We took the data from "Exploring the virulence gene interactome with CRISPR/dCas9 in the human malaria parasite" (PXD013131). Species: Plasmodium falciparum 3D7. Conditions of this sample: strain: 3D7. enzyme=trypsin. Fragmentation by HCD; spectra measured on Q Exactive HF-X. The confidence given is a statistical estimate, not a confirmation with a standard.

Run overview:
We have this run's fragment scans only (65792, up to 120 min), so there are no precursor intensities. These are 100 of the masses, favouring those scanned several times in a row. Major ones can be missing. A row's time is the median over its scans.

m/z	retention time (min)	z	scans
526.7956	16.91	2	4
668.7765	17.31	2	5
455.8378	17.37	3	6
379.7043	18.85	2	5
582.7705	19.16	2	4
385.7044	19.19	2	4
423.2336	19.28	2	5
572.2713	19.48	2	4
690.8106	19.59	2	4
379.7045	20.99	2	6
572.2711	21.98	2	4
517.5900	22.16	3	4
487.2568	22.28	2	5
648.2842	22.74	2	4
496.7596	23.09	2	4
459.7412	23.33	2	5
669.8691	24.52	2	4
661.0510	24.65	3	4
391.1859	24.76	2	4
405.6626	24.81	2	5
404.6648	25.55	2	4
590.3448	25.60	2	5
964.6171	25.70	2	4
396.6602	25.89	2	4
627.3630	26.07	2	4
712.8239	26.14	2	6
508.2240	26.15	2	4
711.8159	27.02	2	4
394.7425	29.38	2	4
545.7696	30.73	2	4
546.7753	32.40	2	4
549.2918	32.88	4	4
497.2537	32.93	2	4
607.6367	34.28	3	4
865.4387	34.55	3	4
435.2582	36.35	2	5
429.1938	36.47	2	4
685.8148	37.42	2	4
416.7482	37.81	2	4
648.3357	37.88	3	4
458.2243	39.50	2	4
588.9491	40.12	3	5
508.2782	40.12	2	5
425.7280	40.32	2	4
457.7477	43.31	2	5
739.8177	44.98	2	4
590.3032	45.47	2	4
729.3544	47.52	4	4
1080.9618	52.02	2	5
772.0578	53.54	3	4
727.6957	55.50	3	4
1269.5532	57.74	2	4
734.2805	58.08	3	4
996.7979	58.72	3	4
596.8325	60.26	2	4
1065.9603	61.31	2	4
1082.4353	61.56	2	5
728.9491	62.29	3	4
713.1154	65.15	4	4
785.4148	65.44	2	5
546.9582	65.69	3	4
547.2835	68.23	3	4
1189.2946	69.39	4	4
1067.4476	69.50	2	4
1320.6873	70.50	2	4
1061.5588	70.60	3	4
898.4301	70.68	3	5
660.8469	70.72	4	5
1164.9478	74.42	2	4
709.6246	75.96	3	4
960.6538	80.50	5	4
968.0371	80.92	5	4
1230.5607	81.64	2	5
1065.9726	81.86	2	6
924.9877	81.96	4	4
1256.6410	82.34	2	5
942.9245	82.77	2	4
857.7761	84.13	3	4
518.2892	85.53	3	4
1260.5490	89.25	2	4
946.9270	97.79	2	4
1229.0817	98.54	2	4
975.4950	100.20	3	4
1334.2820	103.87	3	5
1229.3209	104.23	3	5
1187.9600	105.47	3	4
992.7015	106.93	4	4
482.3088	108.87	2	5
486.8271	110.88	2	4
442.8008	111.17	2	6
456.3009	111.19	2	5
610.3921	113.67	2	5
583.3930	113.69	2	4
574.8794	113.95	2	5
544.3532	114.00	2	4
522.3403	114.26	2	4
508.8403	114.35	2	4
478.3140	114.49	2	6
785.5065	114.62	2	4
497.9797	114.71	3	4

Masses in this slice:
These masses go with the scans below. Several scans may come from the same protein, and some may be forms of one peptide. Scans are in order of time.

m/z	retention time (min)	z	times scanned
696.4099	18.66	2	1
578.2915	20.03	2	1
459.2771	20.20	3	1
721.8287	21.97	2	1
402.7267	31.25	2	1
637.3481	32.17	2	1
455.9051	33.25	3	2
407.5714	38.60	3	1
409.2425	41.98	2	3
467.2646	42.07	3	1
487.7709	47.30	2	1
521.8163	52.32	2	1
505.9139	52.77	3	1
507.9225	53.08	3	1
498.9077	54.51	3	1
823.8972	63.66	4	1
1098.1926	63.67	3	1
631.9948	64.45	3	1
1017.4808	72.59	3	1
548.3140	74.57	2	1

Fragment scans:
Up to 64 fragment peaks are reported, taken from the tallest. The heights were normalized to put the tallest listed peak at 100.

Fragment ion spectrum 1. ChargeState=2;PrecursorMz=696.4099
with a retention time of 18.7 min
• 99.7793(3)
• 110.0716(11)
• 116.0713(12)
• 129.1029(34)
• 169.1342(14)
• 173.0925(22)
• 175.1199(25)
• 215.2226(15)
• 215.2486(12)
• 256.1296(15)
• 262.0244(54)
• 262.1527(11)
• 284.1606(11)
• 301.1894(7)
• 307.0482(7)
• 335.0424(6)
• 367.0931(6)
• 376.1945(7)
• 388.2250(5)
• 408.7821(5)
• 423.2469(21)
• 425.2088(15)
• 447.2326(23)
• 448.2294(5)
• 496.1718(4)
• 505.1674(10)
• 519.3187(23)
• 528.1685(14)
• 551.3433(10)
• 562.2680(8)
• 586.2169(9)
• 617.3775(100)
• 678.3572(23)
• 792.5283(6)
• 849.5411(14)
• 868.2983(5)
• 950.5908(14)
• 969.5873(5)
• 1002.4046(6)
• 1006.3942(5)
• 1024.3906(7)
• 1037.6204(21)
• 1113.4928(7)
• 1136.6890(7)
Potential peptides: {"SAPVSTGIKK(+14.02)PHR": 0.30, "SAPVSTGIKKPHR(+14.02)": 0.25, "another sequence or form": 0.45}
The doubt is over which residue is modified.
From: a variant or close relative of Histone H3 (PF3D7_0610400, C6KSV0), if the peptide is right
Explained peaks (first sequence): 617.3775 y11^2+, 175.1199 y1, 519.3187 y9^2+, 1037.6204 y9, 256.1296 b3, 950.5908 y8, 849.5411 y7, 284.1606 internal PVS, 110.0716 imm(H), 551.3433 y4, 1136.6890 y10, 792.5283 y6

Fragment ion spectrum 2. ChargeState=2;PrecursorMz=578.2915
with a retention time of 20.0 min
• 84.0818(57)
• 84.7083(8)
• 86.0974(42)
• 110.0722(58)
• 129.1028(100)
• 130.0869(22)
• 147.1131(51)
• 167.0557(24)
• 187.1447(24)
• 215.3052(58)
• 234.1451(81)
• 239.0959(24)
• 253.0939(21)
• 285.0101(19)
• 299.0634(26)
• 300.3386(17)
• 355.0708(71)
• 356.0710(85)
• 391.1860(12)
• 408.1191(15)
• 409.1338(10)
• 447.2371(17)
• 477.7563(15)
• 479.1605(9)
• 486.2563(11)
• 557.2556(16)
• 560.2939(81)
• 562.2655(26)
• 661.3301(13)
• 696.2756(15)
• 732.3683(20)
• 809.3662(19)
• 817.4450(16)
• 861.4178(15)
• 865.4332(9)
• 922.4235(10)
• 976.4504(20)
Potential peptides: {"SNHENNLISK": 0.99}
From: Exportin-7, putative (PF3D7_0910100, C0H530)
Explained peaks: 129.1028 y1-H2O, 234.1451 y2, 110.0722 imm(H), 84.0818 imm(K-NH3), 147.1131 y1, 86.0974 imm(L/I), 130.0869 y1-NH3, 809.3662 b7, 817.4450 y7, 696.2756 b6, 477.7563 y8^2+, 922.4235 b8

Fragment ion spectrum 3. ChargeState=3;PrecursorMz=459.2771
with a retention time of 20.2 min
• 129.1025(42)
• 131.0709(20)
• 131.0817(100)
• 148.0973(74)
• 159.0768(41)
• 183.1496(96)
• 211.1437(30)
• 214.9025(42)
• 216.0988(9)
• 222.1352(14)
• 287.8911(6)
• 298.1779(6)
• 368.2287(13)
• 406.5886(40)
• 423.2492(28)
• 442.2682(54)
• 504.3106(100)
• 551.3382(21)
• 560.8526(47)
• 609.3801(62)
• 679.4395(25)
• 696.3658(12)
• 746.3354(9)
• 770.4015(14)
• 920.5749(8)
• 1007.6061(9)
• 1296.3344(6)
Potential peptides: {"SAPISAGIKKPHR(+14.02)": 0.75, "SAPISAGIKK(+14.02)PHR": 0.10, "another sequence or form": 0.15}
The doubt is over which residue is modified.
From: Histone H3 (PF3D7_0610400, C6KSV0)
Explained peaks (first sequence): 504.3106 y9^2+, 131.0817 a2, 183.1496 internal PI-CO, 609.3801 y11^2+, 560.8526 y10^2+, 159.0768 b2, 406.5886 y11^3+, 211.1437 internal PI, 423.2492 y3, 679.4395 y5, 551.3382 y4, 216.0988 internal SAG, 1007.6061 y9, 920.5749 y8, 298.1779 internal PIS

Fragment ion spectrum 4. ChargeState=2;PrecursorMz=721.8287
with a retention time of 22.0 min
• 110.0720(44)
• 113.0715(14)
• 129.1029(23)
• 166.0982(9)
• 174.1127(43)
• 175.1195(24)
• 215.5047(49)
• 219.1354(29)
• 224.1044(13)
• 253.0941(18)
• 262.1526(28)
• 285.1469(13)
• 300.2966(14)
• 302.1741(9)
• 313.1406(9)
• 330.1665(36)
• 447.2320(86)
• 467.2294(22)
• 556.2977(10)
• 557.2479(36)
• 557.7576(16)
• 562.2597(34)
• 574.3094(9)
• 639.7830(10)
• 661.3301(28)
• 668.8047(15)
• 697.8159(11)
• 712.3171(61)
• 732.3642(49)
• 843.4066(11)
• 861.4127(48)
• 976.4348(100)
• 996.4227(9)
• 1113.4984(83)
Potential peptides: unidentified

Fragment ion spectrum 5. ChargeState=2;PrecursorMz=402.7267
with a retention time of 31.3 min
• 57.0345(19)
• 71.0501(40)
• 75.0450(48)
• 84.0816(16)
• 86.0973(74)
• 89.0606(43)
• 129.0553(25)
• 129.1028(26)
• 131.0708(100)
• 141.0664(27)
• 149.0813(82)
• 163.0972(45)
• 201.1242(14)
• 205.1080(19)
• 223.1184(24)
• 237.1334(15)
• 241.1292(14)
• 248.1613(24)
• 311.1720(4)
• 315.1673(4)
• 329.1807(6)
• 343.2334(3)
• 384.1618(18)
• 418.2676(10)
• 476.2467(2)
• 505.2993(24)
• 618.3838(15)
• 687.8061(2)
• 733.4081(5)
Potential peptides: {"ADLSGITK": 0.99}
From: Alpha-1-antiproteinase (SERPINA1, P34955, Bos taurus), a common contaminant
Explained peaks: 86.0973 imm(L/I), 129.1028 y1-H2O, 505.2993 y5, 248.1613 y2, 84.0816 imm(K-NH3), 618.3838 y6, 201.1242 y4-NH3^2+, 418.2676 y4, 733.4081 y7, 343.2334 y3-H2O

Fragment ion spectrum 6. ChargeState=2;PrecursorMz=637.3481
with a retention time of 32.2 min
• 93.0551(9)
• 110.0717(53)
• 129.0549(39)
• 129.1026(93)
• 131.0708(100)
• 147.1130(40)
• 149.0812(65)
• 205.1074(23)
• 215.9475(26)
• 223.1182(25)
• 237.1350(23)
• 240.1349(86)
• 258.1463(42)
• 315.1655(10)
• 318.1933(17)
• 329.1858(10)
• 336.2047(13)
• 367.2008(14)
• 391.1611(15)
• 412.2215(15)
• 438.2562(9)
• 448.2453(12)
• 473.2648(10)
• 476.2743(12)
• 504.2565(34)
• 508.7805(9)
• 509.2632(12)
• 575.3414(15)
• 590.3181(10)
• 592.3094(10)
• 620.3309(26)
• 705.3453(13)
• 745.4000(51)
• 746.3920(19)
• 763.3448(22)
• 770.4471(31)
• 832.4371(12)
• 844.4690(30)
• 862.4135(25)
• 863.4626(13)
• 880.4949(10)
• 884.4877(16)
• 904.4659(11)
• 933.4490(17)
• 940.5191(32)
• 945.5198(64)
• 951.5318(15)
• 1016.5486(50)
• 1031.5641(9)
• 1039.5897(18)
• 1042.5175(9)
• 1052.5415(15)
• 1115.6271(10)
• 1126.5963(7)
Potential peptides: {"GTVATVIQHGYK": 0.99}
From: GrpE protein homolog (PF3D7_1124700, Q8IIB6)
Explained peaks: 129.1026 y1-H2O, 240.1349 b3-H2O, 945.5198 y8, 110.0717 imm(H), 745.4000 y6, 1016.5486 y9, 258.1463 b3, 147.1130 y1, 504.2565 y4, 770.4471 b8, 844.4690 y7, 412.2215 b5-H2O, 367.2008 y3, 473.2648 y8^2+, 329.1858 b4, 1115.6271 y10, 508.7805 y9^2+

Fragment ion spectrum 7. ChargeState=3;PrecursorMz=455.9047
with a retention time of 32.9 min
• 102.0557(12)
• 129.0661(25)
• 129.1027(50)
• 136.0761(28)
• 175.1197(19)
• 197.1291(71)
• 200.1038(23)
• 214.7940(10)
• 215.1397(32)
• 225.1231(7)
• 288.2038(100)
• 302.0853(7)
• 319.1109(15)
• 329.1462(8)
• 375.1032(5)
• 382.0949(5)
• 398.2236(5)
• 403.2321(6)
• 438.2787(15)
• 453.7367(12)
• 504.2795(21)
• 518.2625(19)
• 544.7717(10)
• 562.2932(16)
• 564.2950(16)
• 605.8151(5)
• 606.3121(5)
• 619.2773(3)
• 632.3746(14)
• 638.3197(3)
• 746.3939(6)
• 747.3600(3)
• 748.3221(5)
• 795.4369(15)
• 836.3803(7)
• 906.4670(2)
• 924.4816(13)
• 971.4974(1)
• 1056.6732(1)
Potential peptides: {"EIAQEYKTDLR": 0.99}
From: a variant or close relative of Histone H3 (PF3D7_0610400, C6KSV0)
Explained peaks: 288.2038 y2, 215.1397 a2, 136.0761 imm(Y), 200.1038 internal AQ, 504.2795 y4, 175.1197 y1, 518.2625 y8-NH3^2+, 562.2932 y9^2+, 795.4369 y6, 632.3746 y5, 924.4816 y7, 453.7367 y7-H2O^2+, 102.0557 a1, 329.1462 internal AQE, 225.1231 b2-H2O, 403.2321 y3, 398.2236 y6^2+, 906.4670 y7-H2O

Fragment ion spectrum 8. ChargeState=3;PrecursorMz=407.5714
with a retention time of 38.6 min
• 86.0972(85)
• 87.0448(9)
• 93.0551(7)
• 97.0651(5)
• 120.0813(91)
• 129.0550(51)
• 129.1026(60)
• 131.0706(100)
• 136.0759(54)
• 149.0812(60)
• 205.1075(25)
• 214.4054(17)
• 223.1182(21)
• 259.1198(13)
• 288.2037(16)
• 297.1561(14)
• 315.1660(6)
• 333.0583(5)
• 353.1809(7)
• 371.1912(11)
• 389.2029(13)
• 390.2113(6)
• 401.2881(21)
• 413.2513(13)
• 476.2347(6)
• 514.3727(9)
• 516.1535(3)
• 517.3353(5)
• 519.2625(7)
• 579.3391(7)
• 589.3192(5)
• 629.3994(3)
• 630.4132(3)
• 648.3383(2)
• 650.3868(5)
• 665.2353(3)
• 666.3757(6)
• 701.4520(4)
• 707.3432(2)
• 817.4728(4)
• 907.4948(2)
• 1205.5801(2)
Potential peptides: {"FQKSTDLLIR": 0.99}
From: a variant or close relative of Histone H3 (PF3D7_0610400, C6KSV0)
Explained peaks: 120.0813 imm(F), 86.0972 imm(L/I), 401.2881 y3, 288.2037 y2, 514.3727 y4, 817.4728 y7, 629.3994 y5, 707.3432 b6

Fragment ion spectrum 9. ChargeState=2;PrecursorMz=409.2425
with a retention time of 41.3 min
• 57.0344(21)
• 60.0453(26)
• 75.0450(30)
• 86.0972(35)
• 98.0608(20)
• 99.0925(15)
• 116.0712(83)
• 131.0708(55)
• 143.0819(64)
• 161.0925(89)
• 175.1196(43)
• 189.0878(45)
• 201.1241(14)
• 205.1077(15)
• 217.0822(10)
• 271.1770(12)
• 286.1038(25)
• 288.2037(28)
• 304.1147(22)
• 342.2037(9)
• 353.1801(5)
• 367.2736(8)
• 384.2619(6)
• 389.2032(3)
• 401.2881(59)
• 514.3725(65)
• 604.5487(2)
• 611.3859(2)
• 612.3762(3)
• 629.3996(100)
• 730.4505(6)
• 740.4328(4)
Against scan 8, the neutral mass is about 403.22 Da lighter. The peaks in common include that scan's y2, y3, y4 and y5. Shifted by that mass: scan 8's b6 to 304.1147 (b3 here).
Potential peptides: {"STDLLIR": 0.98}
From: Histone H3 (PF3D7_0610400, C6KSV0)
Explained peaks: 629.3996 y5, 161.0925 a2, 514.3725 y4, 401.2881 y3, 189.0878 b2, 175.1196 y1, 86.0972 imm(L/I), 288.2037 y2, 60.0453 a1, 286.1038 b3-H2O, 304.1147 b3, 271.1770 y2-NH3, 217.0822 internal TD, 342.2037 internal DLL, 384.2619 y3-NH3, 730.4505 y6, 612.3762 y5-NH3, 611.3859 y5-H2O

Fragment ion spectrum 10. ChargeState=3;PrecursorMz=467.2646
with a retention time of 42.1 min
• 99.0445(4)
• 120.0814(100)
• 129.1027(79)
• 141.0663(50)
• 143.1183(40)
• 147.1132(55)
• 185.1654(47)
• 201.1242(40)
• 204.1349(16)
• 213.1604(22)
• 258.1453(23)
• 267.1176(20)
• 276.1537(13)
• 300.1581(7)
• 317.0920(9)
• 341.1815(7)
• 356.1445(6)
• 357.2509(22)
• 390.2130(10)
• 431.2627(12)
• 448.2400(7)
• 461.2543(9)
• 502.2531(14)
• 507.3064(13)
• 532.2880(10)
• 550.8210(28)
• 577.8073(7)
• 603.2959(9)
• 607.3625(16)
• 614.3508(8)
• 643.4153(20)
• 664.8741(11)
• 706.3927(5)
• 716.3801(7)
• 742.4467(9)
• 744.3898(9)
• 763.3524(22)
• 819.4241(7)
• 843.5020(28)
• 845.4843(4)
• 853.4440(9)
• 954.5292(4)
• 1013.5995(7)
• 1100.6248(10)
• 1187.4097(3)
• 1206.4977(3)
Against scan 5, this peptide measures about 595.33 Da heavier. Moved by the same mass: that scan's y2 to 843.5020 (y7 here), y4 to 1013.5995 (y9 here), y5 to 1100.6248 (y10 here).
Potential peptides: {"ADLSGITKEQPLK": 0.99}
From: Alpha-1-antiproteinase (SERPINA1, P34955, Bos taurus), a common contaminant
Explained peaks: 129.1027 y1-H2O, 147.1132 y1, 550.8210 y10^2+, 843.5020 y7, 258.1453 internal LSG, 357.2509 y3, 607.3625 y11^2+, 507.3064 y9^2+, 664.8741 y12^2+, 1100.6248 y10, 742.4467 y6, 614.3508 y5, 300.1581 b3, 1013.5995 y9

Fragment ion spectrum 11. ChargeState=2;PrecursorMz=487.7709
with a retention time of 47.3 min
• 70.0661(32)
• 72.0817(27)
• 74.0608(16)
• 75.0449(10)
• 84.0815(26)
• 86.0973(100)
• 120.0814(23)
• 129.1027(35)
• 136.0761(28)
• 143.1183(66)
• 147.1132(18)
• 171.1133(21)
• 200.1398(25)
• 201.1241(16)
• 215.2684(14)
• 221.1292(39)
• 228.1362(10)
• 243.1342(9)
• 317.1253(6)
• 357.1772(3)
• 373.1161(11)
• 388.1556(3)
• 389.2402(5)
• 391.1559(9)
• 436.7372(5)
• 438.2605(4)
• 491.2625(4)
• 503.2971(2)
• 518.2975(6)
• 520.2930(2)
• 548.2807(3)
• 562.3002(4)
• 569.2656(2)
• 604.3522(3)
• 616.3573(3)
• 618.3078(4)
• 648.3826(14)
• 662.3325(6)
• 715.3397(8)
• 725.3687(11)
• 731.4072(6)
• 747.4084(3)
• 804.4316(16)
Potential peptides: {"GLGMQVLEK": 0.98}
From: histone acetyltransferase (PF3D7_0416400, C0H4A7)
Explained peaks: 86.0973 imm(L/I), 143.1183 a2, 129.1027 y1-H2O, 72.0817 imm(V), 84.0815 imm(K-NH3), 200.1398 a3, 171.1133 b2, 147.1132 y1, 804.4316 y7, 228.1362 b3, 243.1342 internal LE, 389.2402 y3, 747.4084 y6

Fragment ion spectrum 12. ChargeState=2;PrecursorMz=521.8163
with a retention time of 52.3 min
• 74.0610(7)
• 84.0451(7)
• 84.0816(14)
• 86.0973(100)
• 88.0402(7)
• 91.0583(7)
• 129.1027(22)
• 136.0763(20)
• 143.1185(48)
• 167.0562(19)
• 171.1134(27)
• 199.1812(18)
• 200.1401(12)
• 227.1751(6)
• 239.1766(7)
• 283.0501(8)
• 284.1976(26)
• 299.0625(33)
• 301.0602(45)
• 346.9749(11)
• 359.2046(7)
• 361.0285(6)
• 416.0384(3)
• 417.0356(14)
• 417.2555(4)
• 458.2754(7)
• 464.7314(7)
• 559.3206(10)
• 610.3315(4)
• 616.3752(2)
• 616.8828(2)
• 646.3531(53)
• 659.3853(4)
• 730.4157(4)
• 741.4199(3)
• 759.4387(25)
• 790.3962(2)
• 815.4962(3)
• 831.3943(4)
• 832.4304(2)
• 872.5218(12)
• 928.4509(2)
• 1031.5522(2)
Potential peptides: {"GILLSTVSPR": 0.99}
From: THUMP domain-containing protein (PF3D7_1249100, Q8I4U3)
Explained peaks: 86.0973 imm(L/I), 646.3531 y6, 143.1185 a2, 171.1134 b2, 284.1976 b3, 759.4387 y7, 199.1812 internal IL-CO, 872.5218 y8, 559.3206 y5, 359.2046 y3, 458.2754 y4, 74.0610 imm(T), 227.1751 internal IL, 741.4199 y7-H2O

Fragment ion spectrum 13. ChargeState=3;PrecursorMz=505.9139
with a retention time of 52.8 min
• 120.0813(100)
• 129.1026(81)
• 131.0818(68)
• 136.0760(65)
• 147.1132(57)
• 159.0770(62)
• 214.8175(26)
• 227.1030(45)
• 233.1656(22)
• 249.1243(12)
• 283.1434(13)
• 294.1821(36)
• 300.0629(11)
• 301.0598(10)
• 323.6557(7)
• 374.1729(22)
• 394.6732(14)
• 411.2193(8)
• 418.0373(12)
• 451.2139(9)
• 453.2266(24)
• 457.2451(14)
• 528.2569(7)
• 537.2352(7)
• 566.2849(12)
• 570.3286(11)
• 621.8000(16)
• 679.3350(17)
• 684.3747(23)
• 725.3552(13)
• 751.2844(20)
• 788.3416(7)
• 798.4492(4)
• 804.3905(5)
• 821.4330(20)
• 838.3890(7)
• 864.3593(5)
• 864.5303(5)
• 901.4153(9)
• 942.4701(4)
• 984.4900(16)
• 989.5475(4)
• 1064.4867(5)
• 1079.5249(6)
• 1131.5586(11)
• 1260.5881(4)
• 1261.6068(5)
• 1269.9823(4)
Potential peptides: {"ASPEFYHNLYFK": 0.99}
From: Serine-repeat antigen protein 5 (SERA5, Q9TY95)
Explained peaks: 120.0813 imm(F), 129.1026 y1-H2O, 131.0818 a2, 136.0760 imm(Y), 159.0770 b2, 147.1132 y1, 227.1030 internal PE, 294.1821 y2, 453.2266 y10^3+, 684.3747 y5, 374.1729 internal PEF, 821.4330 y6, 679.3350 y10^2+, 621.8000 y9-H2O^2+, 984.4900 y7, 457.2451 y3, 566.2849 y8^2+, 570.3286 y4, 1131.5586 y8, 411.2193 y6^2+, 528.2569 internal YHNL, 537.2352 internal PEFY, 788.3416 internal PEFYHN

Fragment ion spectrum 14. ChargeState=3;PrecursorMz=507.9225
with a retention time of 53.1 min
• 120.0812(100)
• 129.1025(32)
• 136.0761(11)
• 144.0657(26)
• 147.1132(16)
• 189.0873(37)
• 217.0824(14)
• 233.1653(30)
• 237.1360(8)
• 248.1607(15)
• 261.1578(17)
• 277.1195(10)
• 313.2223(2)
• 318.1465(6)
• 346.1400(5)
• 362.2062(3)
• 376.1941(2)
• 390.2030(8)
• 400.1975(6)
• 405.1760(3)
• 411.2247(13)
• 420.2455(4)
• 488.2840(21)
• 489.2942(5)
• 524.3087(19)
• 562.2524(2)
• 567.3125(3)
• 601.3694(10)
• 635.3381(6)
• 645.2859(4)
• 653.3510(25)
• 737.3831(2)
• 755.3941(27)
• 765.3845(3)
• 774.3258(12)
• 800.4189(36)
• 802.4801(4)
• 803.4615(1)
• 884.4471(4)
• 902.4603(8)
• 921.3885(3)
Potential peptides: {"VHYMNEFLGGINK": 0.99}
From: Exportin-7, putative (PF3D7_0910100, C0H530)
Explained peaks: 120.0812 imm(F), 129.1025 y1-H2O, 488.2840 y5, 261.1578 y2, 147.1132 y1, 774.3258 b6, 136.0761 imm(Y), 601.3694 y6, 390.2030 internal EFL, 237.1360 b2, 400.1975 b3, 645.2859 b5, 921.3885 b7
Likely co-fragmented peptide: DTFELYTK [z=2] - 217.0824 b2, 248.1607 y2, 411.2247 y3, 524.3087 y4, 653.3510 y5, 800.4189 y6

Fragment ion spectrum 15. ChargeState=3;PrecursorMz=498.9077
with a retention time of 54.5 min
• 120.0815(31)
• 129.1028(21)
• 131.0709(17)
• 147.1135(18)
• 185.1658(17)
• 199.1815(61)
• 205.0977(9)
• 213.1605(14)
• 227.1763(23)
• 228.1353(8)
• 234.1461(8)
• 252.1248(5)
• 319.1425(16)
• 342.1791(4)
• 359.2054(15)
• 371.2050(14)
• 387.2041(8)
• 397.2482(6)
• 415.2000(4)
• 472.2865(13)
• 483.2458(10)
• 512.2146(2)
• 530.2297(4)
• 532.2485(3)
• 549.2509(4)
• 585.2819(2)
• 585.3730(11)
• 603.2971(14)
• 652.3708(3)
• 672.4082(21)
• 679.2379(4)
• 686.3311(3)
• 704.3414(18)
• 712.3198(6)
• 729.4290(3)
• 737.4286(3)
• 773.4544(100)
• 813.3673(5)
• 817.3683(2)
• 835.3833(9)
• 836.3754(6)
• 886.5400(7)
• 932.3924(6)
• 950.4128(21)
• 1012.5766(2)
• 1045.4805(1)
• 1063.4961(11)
Potential peptides: {"INGFLDMTMTHSK": 0.99}
From: Uncharacterized protein (PF3D7_1328300, Q8IE43)
Explained peaks: 120.0815 imm(F), 950.4128 y8, 129.1028 y1-H2O, 704.3414 y6, 147.1135 y1, 319.1425 internal NGF, 371.2050 y3, 603.2971 y5, 1063.4961 y9, 835.3833 y7, 228.1353 b2, 234.1461 y2, 932.3924 y8-H2O, 415.2000 b4-NH3, 686.3311 y6-H2O, 532.2485 y9^2+, 585.2819 y5-H2O, 817.3683 y7-H2O, 1045.4805 y9-H2O

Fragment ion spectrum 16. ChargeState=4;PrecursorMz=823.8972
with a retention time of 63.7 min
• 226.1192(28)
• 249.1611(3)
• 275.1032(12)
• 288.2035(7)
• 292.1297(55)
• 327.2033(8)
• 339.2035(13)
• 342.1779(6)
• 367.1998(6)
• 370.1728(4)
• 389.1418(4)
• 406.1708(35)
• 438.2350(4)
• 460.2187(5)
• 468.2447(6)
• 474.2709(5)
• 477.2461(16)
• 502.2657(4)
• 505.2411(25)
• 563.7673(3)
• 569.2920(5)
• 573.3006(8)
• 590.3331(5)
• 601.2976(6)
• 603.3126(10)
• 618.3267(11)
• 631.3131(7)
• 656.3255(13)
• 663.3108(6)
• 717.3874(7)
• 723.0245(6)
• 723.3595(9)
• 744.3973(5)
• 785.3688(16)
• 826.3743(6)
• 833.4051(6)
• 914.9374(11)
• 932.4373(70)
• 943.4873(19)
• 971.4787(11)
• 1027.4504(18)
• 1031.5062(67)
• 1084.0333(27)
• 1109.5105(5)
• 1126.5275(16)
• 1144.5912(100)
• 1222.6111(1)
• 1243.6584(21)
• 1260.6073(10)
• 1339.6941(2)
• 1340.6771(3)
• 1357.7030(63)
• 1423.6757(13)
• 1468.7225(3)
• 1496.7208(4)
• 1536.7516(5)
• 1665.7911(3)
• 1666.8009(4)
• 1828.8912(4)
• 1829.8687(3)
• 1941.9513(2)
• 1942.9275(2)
Potential peptides: {"NKQEYYSNVPQIYEIYDTTPKDEGELR": 0.99}
From: Uncharacterized protein (PF3D7_1328300, Q8IE43)
Explained peaks: 226.1192 b2-NH3, 1084.0333 y18^2+, 943.4873 y8, 1027.4504 b8, 1126.5275 b9, 1423.6757 y12, 339.2035 internal PQI, 914.9374 y15^2+, 971.4787 y16^2+, 1260.6073 y11, 603.3126 y5, 723.3595 y18^3+ iso1, 573.3006 y10^2+, 327.2033 internal TPK, 288.2035 y2, 631.3131 internal PQIYE, 663.3108 b5, 723.0245 y18^3+, 826.3743 b6, 833.4051 y14^2+, 744.3973 internal PQIYEI, 474.2709 y4, 1536.7516 y13, 502.2657 internal PQIY, 1666.8009 y14 iso1, 563.7673 b9^2+, 1665.7911 y14, 1941.9513 y16

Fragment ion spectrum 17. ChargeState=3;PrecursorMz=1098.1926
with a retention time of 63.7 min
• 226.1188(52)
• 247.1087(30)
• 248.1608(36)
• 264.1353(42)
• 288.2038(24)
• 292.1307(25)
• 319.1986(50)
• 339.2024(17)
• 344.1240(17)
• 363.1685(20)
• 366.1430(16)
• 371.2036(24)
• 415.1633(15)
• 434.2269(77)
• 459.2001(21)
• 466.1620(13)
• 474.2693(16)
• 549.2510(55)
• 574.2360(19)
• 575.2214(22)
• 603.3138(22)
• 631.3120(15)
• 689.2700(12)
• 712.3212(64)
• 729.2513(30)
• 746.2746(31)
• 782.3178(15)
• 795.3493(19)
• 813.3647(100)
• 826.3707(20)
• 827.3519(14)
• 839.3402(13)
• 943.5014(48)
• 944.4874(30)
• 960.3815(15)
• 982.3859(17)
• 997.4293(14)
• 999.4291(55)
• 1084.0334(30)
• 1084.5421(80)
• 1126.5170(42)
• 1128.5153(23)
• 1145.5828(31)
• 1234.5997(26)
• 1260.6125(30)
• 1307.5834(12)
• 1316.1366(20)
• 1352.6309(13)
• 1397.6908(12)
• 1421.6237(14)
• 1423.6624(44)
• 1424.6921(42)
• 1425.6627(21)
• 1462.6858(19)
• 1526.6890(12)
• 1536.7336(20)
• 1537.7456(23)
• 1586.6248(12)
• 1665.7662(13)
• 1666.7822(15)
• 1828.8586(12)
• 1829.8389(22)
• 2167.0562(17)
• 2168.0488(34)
The same neutral mass as scan 16, at another charge and at about the same time. Shared peaks include that scan's y4, y5, y8, y11, y12, y13, y14 and y18^2+.
Potential peptides: {"NKQEYYSNVPQIYEIYDTTPKDEGELR": 0.99}
From: Uncharacterized protein (PF3D7_1328300, Q8IE43)
Explained peaks: 226.1188 b2-NH3, 943.5014 y8, 1423.6624 y12, 1126.5170 b9, 2168.0488 y18 iso1, 1145.5828 y10, 1260.6125 y11, 1084.0334 y18^2+, 288.2038 y2, 371.2036 b3, 1537.7456 y13 iso1, 603.3138 y5, 1536.7336 y13, 826.3707 b6, 339.2024 internal PQI, 2167.0562 y18, 474.2693 y4, 1666.7822 y14 iso1, 631.3120 internal PQIYE, 1665.7662 y14, 1828.8586 y15

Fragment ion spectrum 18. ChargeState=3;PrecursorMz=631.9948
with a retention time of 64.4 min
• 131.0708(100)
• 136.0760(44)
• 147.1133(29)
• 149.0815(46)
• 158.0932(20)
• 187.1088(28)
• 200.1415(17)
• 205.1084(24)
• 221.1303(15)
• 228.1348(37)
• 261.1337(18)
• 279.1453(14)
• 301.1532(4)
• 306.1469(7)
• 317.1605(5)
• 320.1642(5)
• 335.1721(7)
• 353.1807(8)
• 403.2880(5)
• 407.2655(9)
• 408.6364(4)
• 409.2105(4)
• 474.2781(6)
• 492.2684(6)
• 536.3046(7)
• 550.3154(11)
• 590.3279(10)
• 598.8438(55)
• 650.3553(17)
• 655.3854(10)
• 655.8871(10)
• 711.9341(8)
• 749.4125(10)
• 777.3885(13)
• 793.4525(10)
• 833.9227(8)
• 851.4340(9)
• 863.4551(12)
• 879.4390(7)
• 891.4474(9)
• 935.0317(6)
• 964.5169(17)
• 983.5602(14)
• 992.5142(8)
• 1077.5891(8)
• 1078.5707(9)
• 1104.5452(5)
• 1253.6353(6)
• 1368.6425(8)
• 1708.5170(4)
Potential peptides: {"INIGKDFNENVNEFIK": 0.99}
From: Uncharacterized protein (PF3D7_1458300, Q8IKP8)
Explained peaks: 228.1348 b2, 147.1133 y1, 200.1415 a2, 650.3553 y5, 777.3885 y13^2+, 863.4551 y7, 749.4125 y6, 407.2655 y3, 992.5142 y8, 833.9227 y14^2+, 1368.6425 y11, 536.3046 y4, 1253.6353 y10, 317.1605 y5-NH3^2+, 301.1532 internal GKD

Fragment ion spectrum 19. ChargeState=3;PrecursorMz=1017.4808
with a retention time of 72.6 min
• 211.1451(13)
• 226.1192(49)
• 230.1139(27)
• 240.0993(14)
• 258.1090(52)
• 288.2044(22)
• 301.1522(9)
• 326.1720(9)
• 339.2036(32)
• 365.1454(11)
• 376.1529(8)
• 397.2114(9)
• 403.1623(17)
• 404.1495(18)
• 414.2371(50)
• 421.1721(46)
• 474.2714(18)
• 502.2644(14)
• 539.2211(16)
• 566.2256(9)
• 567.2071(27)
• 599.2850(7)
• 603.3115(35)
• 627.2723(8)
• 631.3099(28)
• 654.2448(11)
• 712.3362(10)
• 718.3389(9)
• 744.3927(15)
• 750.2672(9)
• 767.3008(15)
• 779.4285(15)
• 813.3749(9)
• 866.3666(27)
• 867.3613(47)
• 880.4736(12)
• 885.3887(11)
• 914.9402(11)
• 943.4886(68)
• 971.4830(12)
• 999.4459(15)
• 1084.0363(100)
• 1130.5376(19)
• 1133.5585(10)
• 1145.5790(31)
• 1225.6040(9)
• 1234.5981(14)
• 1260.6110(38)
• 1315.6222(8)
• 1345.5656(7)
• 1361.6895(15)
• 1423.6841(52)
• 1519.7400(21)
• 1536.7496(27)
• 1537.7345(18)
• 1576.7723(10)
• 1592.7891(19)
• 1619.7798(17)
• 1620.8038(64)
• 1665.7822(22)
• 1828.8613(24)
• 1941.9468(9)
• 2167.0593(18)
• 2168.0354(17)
Relative to scan 17, this peptide measures about 242.14 Da lighter. Shared peaks include scan 17's y10, y11, y12, y13, y14, y15, y18 and y18^2+.
Potential peptides: {"QEYYSNVPQIYEIYDTTPKDEGELR": 0.99}
From: Uncharacterized protein (PF3D7_1328300, Q8IE43)
Explained peaks: 1084.0363 y18^2+, 943.4886 y8, 258.1090 b2, 1423.6841 y12, 226.1192 internal PQ, 867.3613 b7-NH3, 421.1721 b3, 1260.6110 y11, 603.3115 y5, 339.2036 internal PQI, 1145.5790 y10, 631.3099 internal PQIYE, 567.2071 b4-NH3, 1536.7496 y13, 866.3666 b7-H2O, 230.1139 a2, 1828.8613 y15, 288.2044 y2, 1665.7822 y14, 1519.7400 y13-NH3, 474.2714 y4, 404.1495 b3-NH3, 2167.0593 y18, 403.1623 b3-H2O, 744.3927 internal PQIYEI, 767.3008 b6-H2O, 502.2644 internal PQIY, 240.0993 b2-H2O, 971.4830 y16^2+, 365.1454 internal YSN, 914.9402 y15^2+, 654.2448 b5-NH3, 712.3362 y12^2+, 1133.5585 y19^2+, 1941.9468 y16, 1225.6040 y21-NH3^2+, 718.3389 y6, 566.2256 b4-H2O, 301.1522 internal SNV, 1315.6222 y22^2+

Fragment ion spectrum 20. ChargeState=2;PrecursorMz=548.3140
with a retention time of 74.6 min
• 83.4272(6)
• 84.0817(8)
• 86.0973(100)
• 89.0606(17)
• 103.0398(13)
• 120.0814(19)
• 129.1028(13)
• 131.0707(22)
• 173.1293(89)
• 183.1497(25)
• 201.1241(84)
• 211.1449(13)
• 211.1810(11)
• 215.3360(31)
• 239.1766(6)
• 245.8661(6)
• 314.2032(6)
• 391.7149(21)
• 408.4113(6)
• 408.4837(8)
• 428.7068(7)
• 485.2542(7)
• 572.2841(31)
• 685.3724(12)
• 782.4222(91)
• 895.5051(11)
Potential peptides: {"SLLPISYFR": 0.99}
From: Uncharacterized protein (PF3D7_1458300, Q8IKP8)
Explained peaks: 86.0973 imm(L/I), 782.4222 y6, 173.1293 a2, 201.1241 b2, 572.2841 y4, 183.1497 internal LP-CO, 391.7149 y6^2+, 120.0814 imm(F), 211.1449 internal LP, 685.3724 y5, 895.5051 y7, 485.2542 y3

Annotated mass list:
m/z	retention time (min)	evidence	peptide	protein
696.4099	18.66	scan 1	SAPVSTGIKK(+14.02)PHR (only a guess)	a variant or close relative of Histone H3 (C6KSV0), if the peptide is right
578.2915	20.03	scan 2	SNHENNLISK	Exportin-7, putative (C0H530)
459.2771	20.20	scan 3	SAPISAGIKKPHR(+14.02) (site uncertain)	Histone H3 (C6KSV0)
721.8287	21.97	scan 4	unknown	-
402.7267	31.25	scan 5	ADLSGITK	SERPINA1 of Bos taurus, a contaminant
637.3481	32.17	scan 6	GTVATVIQHGYK	GrpE protein homolog (Q8IIB6)
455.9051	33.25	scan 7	EIAQEYKTDLR	a variant or close relative of Histone H3 (C6KSV0)
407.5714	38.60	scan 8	FQKSTDLLIR	a variant or close relative of Histone H3 (C6KSV0)
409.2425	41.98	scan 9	STDLLIR	Histone H3 (C6KSV0)
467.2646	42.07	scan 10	ADLSGITKEQPLK	SERPINA1 of Bos taurus, a contaminant
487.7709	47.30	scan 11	GLGMQVLEK	histone acetyltransferase (C0H4A7)
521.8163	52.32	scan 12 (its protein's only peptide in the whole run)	GILLSTVSPR	THUMP domain-containing protein (Q8I4U3) (rests on one peptide)
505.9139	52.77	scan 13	ASPEFYHNLYFK	SERA5
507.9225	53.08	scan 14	VHYMNEFLGGINK	Exportin-7, putative (C0H530)
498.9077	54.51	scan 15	INGFLDMTMTHSK	Uncharacterized protein (Q8IE43)
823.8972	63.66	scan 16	NKQEYYSNVPQIYEIYDTTPKDEGELR	Uncharacterized protein (Q8IE43)
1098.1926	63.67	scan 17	NKQEYYSNVPQIYEIYDTTPKDEGELR	Uncharacterized protein (Q8IE43)
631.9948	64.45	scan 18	INIGKDFNENVNEFIK	Uncharacterized protein (Q8IKP8)
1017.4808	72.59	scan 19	QEYYSNVPQIYEIYDTTPKDEGELR	Uncharacterized protein (Q8IE43)
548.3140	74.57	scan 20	SLLPISYFR	Uncharacterized protein (Q8IKP8)

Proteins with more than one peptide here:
- Scans 2 and 14: 2 peptides of Exportin-7, putative (PF3D7_0910100, C0H530). These scans cover residues 306-318 and 518-527 of its 1198 residues.
- Scans 3, 7, 8 and 9: 4 peptides of Histone H3 (PF3D7_0610400, C6KSV0) or of its close relatives. Scan 1 may belong here too.
- Scans 5 and 10: 2 peptides of Alpha-1-antiproteinase (SERPINA1, P34955, Bos taurus), a common contaminant. These scans cover residues 338-350 of its 416 residues.
- Scans 15, 16, 17 and 19: 3 peptides of Uncharacterized protein (PF3D7_1328300, Q8IE43). These scans cover residues 91-117 and 192-204 of its 332 residues.
- Scans 18 and 20: 2 peptides of Uncharacterized protein (PF3D7_1458300, Q8IKP8). These scans cover residues 215-230 and 1471-1479 of its 1528 residues.